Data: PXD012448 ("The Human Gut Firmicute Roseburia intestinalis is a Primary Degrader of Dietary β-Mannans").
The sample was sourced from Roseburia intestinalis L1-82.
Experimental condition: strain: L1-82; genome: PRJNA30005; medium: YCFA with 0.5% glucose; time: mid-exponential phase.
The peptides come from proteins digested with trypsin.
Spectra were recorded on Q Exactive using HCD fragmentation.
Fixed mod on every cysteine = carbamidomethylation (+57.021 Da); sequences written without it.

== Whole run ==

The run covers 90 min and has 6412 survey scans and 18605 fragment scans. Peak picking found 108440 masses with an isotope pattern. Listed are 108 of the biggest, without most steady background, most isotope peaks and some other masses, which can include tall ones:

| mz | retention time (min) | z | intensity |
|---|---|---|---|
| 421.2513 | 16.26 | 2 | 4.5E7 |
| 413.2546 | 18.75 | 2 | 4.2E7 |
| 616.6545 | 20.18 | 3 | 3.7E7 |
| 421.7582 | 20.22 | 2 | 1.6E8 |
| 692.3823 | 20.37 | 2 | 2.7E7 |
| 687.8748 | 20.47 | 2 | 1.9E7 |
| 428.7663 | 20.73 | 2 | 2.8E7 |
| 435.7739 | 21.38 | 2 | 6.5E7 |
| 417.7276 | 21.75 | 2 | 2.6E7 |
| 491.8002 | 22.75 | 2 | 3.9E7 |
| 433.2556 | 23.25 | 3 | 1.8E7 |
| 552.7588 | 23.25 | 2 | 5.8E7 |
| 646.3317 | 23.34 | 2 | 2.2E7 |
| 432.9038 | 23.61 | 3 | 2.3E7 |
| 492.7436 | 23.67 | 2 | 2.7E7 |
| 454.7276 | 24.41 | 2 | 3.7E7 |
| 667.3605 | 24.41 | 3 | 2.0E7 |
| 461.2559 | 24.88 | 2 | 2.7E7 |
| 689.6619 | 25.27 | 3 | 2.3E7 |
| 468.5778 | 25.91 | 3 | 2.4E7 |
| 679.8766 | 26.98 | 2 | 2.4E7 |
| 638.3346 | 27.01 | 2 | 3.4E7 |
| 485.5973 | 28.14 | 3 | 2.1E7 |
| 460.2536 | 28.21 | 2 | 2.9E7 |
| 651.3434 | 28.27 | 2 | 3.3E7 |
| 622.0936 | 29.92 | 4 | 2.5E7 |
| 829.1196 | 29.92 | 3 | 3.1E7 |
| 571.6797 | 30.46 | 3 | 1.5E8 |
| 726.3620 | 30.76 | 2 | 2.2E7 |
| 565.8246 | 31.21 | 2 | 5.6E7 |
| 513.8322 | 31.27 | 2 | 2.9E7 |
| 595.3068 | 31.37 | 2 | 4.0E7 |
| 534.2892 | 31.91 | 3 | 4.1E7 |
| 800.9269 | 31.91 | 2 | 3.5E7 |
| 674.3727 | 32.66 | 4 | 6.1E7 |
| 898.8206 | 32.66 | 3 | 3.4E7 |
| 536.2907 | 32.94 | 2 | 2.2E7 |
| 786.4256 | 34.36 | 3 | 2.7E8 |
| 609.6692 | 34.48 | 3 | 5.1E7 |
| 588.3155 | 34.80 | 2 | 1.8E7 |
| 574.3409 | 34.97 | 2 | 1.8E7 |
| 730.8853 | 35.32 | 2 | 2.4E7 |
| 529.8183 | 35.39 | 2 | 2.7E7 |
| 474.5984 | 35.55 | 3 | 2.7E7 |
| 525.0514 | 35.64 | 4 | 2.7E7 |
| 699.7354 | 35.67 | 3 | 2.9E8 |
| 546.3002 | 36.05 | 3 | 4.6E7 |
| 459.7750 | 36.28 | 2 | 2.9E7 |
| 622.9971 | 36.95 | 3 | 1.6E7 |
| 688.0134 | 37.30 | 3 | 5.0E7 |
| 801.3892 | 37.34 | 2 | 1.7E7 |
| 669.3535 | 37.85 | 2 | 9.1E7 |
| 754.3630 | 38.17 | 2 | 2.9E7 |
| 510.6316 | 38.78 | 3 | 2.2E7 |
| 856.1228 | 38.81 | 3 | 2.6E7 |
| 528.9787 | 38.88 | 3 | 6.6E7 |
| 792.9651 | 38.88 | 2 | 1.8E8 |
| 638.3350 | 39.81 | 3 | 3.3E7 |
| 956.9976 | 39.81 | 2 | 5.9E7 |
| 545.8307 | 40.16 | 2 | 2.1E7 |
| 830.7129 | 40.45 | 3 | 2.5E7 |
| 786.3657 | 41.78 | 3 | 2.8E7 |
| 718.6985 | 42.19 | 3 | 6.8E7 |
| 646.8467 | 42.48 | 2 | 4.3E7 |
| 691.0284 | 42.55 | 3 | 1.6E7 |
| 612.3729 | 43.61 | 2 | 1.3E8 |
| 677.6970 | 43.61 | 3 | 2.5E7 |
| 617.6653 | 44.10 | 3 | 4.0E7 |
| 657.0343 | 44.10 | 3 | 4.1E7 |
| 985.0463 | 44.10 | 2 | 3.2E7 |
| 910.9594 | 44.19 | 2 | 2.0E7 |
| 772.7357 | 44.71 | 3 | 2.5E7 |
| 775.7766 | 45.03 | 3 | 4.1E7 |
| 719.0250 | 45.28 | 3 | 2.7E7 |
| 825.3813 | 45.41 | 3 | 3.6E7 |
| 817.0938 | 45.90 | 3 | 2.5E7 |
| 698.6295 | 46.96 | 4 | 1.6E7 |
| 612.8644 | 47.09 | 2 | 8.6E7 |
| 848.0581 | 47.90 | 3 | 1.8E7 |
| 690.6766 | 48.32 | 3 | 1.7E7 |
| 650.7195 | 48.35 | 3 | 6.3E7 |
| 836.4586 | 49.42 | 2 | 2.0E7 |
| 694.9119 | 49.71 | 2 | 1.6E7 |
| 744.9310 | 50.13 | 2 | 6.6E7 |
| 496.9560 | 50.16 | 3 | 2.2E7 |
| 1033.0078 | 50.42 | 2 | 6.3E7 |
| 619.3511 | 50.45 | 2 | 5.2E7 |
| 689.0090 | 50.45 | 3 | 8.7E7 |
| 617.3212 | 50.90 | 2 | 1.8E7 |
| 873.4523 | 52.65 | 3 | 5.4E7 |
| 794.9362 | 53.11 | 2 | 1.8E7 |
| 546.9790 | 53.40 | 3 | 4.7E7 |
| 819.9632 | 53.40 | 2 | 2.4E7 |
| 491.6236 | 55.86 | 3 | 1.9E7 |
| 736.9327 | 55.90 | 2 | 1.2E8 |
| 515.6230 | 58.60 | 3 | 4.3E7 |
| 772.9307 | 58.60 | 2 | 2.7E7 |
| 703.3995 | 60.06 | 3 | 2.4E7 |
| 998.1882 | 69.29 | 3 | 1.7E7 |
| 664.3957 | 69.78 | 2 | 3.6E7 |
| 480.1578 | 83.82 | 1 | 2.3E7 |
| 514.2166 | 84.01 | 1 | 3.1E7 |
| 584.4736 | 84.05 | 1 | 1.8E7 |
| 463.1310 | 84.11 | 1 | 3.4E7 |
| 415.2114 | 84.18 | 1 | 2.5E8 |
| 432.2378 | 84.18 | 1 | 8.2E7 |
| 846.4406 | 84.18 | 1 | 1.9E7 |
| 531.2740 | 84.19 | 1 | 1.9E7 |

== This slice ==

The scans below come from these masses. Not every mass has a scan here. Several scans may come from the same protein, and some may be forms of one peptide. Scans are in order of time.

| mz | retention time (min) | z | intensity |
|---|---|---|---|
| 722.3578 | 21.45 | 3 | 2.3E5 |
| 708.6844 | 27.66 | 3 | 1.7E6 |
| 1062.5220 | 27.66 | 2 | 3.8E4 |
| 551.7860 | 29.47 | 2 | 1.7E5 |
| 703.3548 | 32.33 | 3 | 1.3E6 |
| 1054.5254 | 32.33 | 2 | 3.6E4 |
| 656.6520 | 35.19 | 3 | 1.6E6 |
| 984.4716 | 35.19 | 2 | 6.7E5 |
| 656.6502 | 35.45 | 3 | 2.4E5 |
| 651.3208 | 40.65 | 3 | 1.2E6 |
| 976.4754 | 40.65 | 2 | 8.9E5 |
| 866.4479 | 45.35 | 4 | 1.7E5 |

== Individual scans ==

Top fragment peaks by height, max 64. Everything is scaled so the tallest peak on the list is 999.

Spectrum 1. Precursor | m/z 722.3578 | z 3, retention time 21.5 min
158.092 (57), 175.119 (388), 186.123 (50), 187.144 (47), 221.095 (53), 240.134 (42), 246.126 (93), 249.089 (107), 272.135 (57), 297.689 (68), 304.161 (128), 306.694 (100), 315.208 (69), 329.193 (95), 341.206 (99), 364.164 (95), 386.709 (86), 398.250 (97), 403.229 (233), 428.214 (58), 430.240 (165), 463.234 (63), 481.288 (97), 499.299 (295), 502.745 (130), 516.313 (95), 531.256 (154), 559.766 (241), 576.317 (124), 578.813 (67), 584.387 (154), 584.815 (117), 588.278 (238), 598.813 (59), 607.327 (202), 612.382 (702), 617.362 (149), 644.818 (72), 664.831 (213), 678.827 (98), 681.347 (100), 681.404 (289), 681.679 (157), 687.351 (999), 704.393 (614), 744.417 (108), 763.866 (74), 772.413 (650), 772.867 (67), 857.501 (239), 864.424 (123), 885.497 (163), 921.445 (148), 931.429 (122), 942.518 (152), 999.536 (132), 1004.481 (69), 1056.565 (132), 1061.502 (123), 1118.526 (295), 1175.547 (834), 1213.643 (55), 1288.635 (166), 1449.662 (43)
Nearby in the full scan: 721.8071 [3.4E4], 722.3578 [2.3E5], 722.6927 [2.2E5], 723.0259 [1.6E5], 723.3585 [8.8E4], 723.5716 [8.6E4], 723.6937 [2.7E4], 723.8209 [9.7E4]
Peak assignments: -
Peptide: unidentified

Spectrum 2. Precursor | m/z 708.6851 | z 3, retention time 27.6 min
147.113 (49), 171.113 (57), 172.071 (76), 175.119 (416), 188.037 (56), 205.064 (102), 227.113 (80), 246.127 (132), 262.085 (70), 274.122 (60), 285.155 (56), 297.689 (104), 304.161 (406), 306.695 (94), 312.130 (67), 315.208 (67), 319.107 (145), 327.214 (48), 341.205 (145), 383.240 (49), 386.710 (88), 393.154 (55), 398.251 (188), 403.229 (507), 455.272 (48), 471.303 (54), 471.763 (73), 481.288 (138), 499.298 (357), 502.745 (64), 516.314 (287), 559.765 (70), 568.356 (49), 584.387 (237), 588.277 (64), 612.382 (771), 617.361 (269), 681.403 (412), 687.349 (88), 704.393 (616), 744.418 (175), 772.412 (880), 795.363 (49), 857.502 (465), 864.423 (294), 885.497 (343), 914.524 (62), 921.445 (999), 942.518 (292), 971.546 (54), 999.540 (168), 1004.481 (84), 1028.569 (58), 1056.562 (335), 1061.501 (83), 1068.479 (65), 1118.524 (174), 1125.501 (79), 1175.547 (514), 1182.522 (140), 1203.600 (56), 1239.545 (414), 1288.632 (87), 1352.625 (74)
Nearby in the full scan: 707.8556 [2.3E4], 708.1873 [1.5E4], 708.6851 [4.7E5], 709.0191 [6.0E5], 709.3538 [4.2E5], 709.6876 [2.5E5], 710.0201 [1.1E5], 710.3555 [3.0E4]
Peak assignments: y1 175.12; y2 304.16; y3 403.23; y4 516.31; y5 617.36; y6 704.39; y7 864.42; y8 921.45; y9 1068.48; y10 1125.50; y11 1182.52; y12 1239.55; y13 1352.63; b3 327.21; b4 398.25; b5 499.30; b6 612.38; b6(2+) 306.70; b7 772.41; b7(2+) 386.71; b8 885.50; b9 942.52; b9(2+) 471.76; b10 999.54; b11 1056.56; b12 1203.60; y9-CH4SO 1004.48; y10-CH4SO 1061.50; y11-CH4SO 1118.52; y12-CH4SO 1175.55; y13-CH4SO 1288.63; b5-H2O 481.29; b6-H2O(2+) 297.69; a5 471.30; a6 584.39; a7 744.42; a8 857.50; a9 914.52; a10 971.55; a11 1028.57; precursor-CH4SO(3+) 687.35; int(GL) 171.11; int(GGG) 172.07; int(GM[+15.9949]) 205.06; int(LC-CO) 246.13; int(GGM[+15.9949]) 262.09; int(LC) 274.12; int(IGGG) 285.16; int(GGGM[+15.9949]) 319.11
Peptide: RGLATLCIGGGM[+15.9949]GCSTIVER (confident)

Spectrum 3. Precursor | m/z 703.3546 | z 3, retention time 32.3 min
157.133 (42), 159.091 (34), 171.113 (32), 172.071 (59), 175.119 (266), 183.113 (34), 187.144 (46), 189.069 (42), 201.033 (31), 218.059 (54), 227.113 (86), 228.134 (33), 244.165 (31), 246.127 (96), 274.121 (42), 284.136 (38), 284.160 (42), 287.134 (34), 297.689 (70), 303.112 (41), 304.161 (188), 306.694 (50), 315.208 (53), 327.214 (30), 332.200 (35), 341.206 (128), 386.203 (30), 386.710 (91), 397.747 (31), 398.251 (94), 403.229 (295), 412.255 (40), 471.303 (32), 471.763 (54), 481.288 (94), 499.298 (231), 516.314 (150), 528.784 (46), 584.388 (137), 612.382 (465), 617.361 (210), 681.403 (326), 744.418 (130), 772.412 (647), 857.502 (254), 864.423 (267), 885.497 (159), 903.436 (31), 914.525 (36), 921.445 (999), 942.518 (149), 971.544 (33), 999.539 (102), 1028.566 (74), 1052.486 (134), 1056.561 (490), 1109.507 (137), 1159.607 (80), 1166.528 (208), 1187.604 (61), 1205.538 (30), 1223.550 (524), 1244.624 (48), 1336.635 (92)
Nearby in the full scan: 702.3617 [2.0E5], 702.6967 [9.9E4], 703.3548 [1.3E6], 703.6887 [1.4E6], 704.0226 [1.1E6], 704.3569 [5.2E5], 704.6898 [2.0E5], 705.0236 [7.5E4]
Compared with scan 2, this peptide measures about 15.99 Da lighter. Recurring here: that scan's b11, y1, y2, y3, y4, y5, y7 and y8. Moved by the same mass: that scan's b12 to 1187.60, y9 to 1052.49, y10 to 1109.51, y11 to 1166.53, y12 to 1223.55.
Peak assignments: y1 175.12; y2 304.16; y3 403.23; y4 516.31; y5 617.36; y7 864.42; y8 921.45; y9 1052.49; y10 1109.51; y11 1166.53; y12 1223.55; y13 1336.64; b3 327.21; b4 398.25; b5 499.30; b6 612.38; b6(2+) 306.69; b7 772.41; b7(2+) 386.71; b8 885.50; b9 942.52; b9(2+) 471.76; b10 999.54; b11 1056.56; b11(2+) 528.78; b12 1187.60; b13 1244.62; y2-NH3 287.13; y3-NH3 386.20; y8-H2O 903.44; y12-H2O 1205.54; b5-H2O 481.29; b6-H2O(2+) 297.69; a5 471.30; a6 584.39; a7 744.42; a8 857.50; a9 914.53; a10 971.54; a11 1028.57; a12 1159.61; int(GL) 171.11; int(GGG) 172.07; int(GM) 189.07; int(GC) 218.06; int(IGG) 228.13; int(LC-CO) 246.13; int(LC) 274.12; int(GGGM) 303.11
Peptide: RGLATLCIGGGMGCSTIVER (confident)

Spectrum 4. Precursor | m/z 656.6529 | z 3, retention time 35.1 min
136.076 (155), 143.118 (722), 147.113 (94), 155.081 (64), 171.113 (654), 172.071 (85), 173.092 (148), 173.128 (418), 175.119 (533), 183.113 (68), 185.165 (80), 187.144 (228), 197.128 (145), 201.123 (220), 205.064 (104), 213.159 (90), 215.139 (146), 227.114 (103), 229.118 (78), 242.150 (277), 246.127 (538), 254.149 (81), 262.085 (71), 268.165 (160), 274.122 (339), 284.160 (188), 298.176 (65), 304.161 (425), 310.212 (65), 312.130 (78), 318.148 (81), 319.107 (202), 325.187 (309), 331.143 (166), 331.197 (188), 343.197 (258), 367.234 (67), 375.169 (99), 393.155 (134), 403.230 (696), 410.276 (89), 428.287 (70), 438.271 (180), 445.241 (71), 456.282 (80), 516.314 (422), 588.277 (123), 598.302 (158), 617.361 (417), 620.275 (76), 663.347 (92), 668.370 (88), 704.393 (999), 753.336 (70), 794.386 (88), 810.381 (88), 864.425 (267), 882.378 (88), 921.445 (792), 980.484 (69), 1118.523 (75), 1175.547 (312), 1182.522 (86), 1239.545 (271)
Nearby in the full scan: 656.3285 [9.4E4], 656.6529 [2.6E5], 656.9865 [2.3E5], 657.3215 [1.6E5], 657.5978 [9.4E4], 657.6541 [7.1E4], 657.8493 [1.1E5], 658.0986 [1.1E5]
Compared with scan 2, the neutral mass is about 156.10 Da lighter. The peaks in common include that scan's y3, y4, y5, y6, y7, y8, y11 and y12. Shifted by that mass: scan 2's b3 to 171.11 (b2 here), b4 to 242.15 (b3 here), b5 to 343.20 (b4 here), b6 to 456.28 (b5 here).
Peak assignments: y1 175.12; y2 304.16; y3 403.23; y4 516.31; y5 617.36; y6 704.39; y7 864.43; y8 921.45; y11 1182.52; y12 1239.55; y12(2+) 620.28; b2 171.11; b3 242.15; b4 343.20; b5 456.28; y11-CH4SO 1118.52; y12-CH4SO 1175.55; y12-CH4SO(2+) 588.28; b4-H2O 325.19; b5-H2O 438.27; b6-H2O 598.30; a2 143.12; a5 428.29; int(AT-H2O) 155.08; int(GGG) 172.07; int(AT) 173.09; int(IV-CO) 185.17; int(TL-CO) 187.14; int(TL-H2O) 197.13; int(VE-CO) 201.12; int(GM[+15.9949]) 205.06; int(IV) 213.16; int(TL) 215.14; int(VE) 229.12; int(LC-CO) 246.13; int(GGM[+15.9949]) 262.09; int(LC) 274.12; int(GGGM[+15.9949]) 319.11; int(CIG) 331.14; int(TLC) 375.17
Peptide: GLATLCIGGGM[+15.9949]GCSTIVER (confident)

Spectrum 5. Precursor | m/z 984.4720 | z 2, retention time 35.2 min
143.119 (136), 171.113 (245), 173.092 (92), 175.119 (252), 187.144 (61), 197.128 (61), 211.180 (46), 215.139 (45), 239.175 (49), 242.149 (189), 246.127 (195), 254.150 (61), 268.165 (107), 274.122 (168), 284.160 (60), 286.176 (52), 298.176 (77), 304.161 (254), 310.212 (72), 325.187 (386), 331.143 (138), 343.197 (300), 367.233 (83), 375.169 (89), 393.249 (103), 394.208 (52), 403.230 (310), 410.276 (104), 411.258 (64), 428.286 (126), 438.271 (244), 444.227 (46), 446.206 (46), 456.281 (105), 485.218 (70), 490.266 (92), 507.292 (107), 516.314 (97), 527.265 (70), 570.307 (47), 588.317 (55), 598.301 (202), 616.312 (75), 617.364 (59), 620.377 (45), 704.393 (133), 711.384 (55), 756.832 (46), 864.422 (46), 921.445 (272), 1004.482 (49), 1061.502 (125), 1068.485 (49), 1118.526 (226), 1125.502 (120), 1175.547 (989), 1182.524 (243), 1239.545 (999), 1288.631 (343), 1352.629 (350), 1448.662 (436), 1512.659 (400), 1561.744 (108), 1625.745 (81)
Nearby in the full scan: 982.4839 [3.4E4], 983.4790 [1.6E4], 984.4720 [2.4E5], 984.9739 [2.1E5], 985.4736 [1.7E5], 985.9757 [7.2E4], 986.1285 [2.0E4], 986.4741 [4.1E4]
Same neutral mass as scan 4, at another charge and at about the same time. The peaks in common include that scan's y3, y4, y5, y6, y7, y8, y11 and y12.
Peak assignments: y1 175.12; y2 304.16; y3 403.23; y4 516.31; y5 617.36; y6 704.39; y7 864.42; y8 921.45; y9 1068.49; y10 1125.50; y11 1182.52; y12 1239.55; y13 1352.63; y14 1512.66; y14(2+) 756.83; y15 1625.75; b2 171.11; b3 242.15; b4 343.20; b5 456.28; b6 616.31; y9-CH4SO 1004.48; y10-CH4SO 1061.50; y11-CH4SO 1118.53; y12-CH4SO 1175.55; y13-CH4SO 1288.63; y14-CH4SO 1448.66; y15-CH4SO 1561.74; b4-H2O 325.19; b5-H2O 438.27; b6-H2O 598.30; b7-H2O 711.38; a2 143.12; a5 428.29; a6 588.32; int(AT) 173.09; int(TL-CO) 187.14; int(TL-H2O) 197.13; int(TL) 215.14; int(LC-CO) 246.13; int(LAT-H2O) 268.17; int(LC) 274.12; int(LAT) 286.18; int(CIG) 331.14; int(TLC) 375.17; int(LCIG) 444.23; int(ATLC) 446.21
Peptide: GLATLCIGGGM[+15.9949]GCSTIVER (confident)

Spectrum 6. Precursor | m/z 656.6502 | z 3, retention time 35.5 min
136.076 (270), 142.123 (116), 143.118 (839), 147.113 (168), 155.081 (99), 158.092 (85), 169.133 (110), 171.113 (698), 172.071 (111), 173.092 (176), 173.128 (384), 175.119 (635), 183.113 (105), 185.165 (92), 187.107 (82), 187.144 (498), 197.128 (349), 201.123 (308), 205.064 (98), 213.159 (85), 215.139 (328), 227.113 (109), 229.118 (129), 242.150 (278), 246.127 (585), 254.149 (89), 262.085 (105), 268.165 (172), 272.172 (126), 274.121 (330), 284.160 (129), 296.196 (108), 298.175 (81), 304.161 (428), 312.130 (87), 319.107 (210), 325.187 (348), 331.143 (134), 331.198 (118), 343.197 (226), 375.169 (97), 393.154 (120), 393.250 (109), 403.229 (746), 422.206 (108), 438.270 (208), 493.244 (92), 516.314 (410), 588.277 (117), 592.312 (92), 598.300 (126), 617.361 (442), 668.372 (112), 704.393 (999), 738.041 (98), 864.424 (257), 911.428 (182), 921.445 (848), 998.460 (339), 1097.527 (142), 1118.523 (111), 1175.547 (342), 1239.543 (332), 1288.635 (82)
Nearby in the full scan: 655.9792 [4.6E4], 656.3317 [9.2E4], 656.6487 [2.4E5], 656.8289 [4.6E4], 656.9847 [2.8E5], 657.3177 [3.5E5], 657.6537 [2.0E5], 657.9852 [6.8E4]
Same neutral mass as scan 5, in a different charge state and at about the same time. Recurring here: that scan's y2, y3, y4, y5, y6, y7, y8 and y12.
Peak assignments: y1 175.12; y2 304.16; y3 403.23; y4 516.31; y5 617.36; y6 704.39; y7 864.42; y8 921.45; y12 1239.54; b2 171.11; b3 242.15; b4 343.20; y1-NH3 158.09; y11-CH4SO 1118.52; y12-CH4SO 1175.55; y13-CH4SO 1288.64; b4-H2O 325.19; b5-H2O 438.27; b6-H2O 598.30; a2 143.12; int(AT-H2O) 155.08; int(GGG) 172.07; int(AT) 173.09; int(IV-CO) 185.17; int(TL-CO) 187.14; int(TL-H2O) 197.13; int(VE-CO) 201.12; int(GM[+15.9949]) 205.06; int(IV) 213.16; int(TL) 215.14; int(VE) 229.12; int(LC-CO) 246.13; int(GGM[+15.9949]) 262.09; int(LC) 274.12; int(GGGM[+15.9949]) 319.11; int(CIG) 331.14; int(TLC) 375.17
Peptide: GLATLCIGGGM[+15.9949]GCSTIVER (confident)

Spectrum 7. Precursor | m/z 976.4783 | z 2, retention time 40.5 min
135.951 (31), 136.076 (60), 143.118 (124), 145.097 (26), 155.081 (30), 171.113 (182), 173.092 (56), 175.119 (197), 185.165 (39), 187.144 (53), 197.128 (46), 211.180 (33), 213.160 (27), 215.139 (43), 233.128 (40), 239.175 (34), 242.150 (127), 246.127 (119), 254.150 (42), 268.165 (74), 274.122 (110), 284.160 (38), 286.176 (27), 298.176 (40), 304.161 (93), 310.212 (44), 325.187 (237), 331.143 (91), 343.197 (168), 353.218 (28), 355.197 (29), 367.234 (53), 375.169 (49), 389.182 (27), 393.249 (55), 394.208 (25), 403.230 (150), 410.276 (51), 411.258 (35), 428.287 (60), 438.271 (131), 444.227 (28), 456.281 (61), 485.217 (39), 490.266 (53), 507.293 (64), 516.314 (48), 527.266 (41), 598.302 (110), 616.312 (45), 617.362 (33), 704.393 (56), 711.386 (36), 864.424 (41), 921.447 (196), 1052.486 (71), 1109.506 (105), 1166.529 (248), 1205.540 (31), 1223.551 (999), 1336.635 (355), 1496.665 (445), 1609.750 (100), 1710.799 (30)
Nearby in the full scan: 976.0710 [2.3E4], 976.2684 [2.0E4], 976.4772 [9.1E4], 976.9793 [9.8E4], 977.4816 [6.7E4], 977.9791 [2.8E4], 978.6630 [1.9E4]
Compared with scan 6, the neutral mass is about 15.99 Da lighter. Shared peaks include scan 6's y1, y2, y3, y4, y5, y6, y7 and y8. Shifted by that mass: scan 6's y12 to 1223.55.
Peak assignments: y1 175.12; y2 304.16; y3 403.23; y4 516.31; y5 617.36; y6 704.39; y7 864.42; y8 921.45; y9 1052.49; y10 1109.51; y11 1166.53; y12 1223.55; y13 1336.64; y14 1496.67; y15 1609.75; y16 1710.80; b2 171.11; b3 242.15; b4 343.20; b5 456.28; b6 616.31; y12-H2O 1205.54; b4-H2O 325.19; b5-H2O 438.27; b6-H2O 598.30; b7-H2O 711.39; a2 143.12; a5 428.29; int(AT-CO) 145.10; int(AT-H2O) 155.08; int(AT) 173.09; int(IV-CO) 185.17; int(TL-CO) 187.14; int(TL-H2O) 197.13; int(IV) 213.16; int(TL) 215.14; int(LC-CO) 246.13; int(LAT-H2O) 268.17; int(LC) 274.12; int(LAT) 286.18; int(CIG) 331.14; int(TLC) 375.17; int(LCIG) 444.23
Peptide: GLATLCIGGGMGCSTIVER (confident)

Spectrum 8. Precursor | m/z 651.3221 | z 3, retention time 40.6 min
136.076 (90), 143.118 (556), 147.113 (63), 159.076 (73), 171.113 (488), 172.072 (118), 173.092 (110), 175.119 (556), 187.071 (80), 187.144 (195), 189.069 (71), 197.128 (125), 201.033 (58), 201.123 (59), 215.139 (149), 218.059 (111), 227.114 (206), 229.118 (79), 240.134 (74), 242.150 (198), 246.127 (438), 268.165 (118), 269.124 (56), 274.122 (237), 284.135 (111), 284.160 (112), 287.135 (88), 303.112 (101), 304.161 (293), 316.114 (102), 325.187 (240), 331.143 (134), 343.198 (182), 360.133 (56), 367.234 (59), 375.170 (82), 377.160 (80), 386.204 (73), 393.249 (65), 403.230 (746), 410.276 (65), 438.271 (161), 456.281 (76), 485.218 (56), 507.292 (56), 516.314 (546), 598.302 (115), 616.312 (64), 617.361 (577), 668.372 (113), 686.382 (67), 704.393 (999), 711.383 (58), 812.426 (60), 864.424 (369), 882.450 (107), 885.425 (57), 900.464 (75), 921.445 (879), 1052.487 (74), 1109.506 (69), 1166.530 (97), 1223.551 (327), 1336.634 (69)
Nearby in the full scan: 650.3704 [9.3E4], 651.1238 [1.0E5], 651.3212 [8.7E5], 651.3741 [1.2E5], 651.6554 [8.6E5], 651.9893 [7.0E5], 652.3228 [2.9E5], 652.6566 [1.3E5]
The same neutral mass as scan 7, at another charge and at about the same time. Shared peaks include that scan's y6, y7, y8, y9, y10, y11, y12 and y13.
Peak assignments: y1 175.12; y2 304.16; y3 403.23; y4 516.31; y5 617.36; y6 704.39; y7 864.42; y8 921.45; y9 1052.49; y10 1109.51; y11 1166.53; y12 1223.55; y13 1336.63; b2 171.11; b3 242.15; b4 343.20; b5 456.28; b6 616.31; b10 900.46; y2-NH3 287.14; y3-NH3 386.20; y6-H2O 686.38; b4-H2O 325.19; b5-H2O 438.27; b6-H2O 598.30; b7-H2O 711.38; b10-H2O 882.45; a2 143.12; int(GGG) 172.07; int(AT) 173.09; int(TL-CO) 187.14; int(GM) 189.07; int(TL-H2O) 197.13; int(VE-CO) 201.12; int(TL) 215.14; int(GC) 218.06; int(VE) 229.12; int(LC-CO) 246.13; int(LC) 274.12; int(GGGM) 303.11; int(CIG) 331.14; int(TLC) 375.17
Peptide: GLATLCIGGGMGCSTIVER (confident)

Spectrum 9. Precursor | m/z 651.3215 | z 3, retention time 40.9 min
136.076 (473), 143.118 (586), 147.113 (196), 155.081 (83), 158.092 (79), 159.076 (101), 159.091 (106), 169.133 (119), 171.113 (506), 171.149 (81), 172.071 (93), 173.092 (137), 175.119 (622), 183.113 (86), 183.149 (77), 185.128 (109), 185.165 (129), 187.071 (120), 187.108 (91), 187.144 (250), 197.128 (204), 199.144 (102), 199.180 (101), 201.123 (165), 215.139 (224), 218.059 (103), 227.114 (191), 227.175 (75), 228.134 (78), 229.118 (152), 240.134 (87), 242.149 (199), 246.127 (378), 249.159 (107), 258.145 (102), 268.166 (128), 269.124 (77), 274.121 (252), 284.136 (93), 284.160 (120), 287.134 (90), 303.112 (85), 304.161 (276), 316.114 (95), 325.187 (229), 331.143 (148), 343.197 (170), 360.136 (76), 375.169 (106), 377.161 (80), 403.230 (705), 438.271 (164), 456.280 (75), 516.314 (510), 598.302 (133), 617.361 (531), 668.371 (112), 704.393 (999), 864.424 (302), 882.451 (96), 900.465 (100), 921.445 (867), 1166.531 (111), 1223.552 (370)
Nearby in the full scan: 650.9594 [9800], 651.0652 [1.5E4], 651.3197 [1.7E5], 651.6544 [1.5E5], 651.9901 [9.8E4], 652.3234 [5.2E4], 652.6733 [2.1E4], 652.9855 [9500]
Same neutral mass as scan 7, in a different charge state and at about the same time. Shared peaks include that scan's y3, y4, y5, y6, y7, y8, y11 and y12.
Peak assignments: y1 175.12; y2 304.16; y3 403.23; y4 516.31; y5 617.36; y6 704.39; y7 864.42; y8 921.45; y11 1166.53; y12 1223.55; b2 171.11; b3 242.15; b4 343.20; b5 456.28; b10 900.47; y1-NH3 158.09; y2-NH3 287.13; b4-H2O 325.19; b5-H2O 438.27; b6-H2O 598.30; b10-H2O 882.45; a2 143.12; int(AT-H2O) 155.08; int(GGG) 172.07; int(AT) 173.09; int(LA) 185.13; int(TL-CO) 187.14; int(TL-H2O) 197.13; int(VE-CO) 201.12; int(TL) 215.14; int(GC) 218.06; int(IGG) 228.13; int(VE) 229.12; int(LC-CO) 246.13; int(LC) 274.12; int(GGGM) 303.11; int(CIG) 331.14; int(TLC) 375.17
Peptide: GLATLCIGGGMGCSTIVER (confident)

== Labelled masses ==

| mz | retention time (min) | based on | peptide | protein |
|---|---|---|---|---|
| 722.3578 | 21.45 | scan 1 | unknown | - |
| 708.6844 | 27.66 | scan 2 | RGLATLCIGGGM[+15.9949]GCSTIVER | Acetyl-CoA acetyltransferase (C7G582) |
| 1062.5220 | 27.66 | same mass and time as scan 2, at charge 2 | RGLATLCIGGGM[+15.9949]GCSTIVER | Acetyl-CoA acetyltransferase (C7G582) |
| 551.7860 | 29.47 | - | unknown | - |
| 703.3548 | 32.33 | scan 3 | RGLATLCIGGGMGCSTIVER | Acetyl-CoA acetyltransferase (C7G582) |
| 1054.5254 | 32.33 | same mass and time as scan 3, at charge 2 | RGLATLCIGGGMGCSTIVER | Acetyl-CoA acetyltransferase (C7G582) |
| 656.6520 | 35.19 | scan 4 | GLATLCIGGGM[+15.9949]GCSTIVER | Acetyl-CoA acetyltransferase (C7G582) |
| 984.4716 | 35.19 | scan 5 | GLATLCIGGGM[+15.9949]GCSTIVER | Acetyl-CoA acetyltransferase (C7G582) |
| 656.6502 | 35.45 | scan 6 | GLATLCIGGGM[+15.9949]GCSTIVER | Acetyl-CoA acetyltransferase (C7G582) |
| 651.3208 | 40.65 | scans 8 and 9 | GLATLCIGGGMGCSTIVER | Acetyl-CoA acetyltransferase (C7G582) |
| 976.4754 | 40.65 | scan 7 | GLATLCIGGGMGCSTIVER | Acetyl-CoA acetyltransferase (C7G582) |
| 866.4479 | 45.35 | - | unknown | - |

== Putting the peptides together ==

- Scans 2, 3, 4, 5, 6, 7, 8 and 9: 2 peptides of Acetyl-CoA acetyltransferase (ROSINTL182_05039, C7G582). These scans cover residues 380-399 of its 399 residues.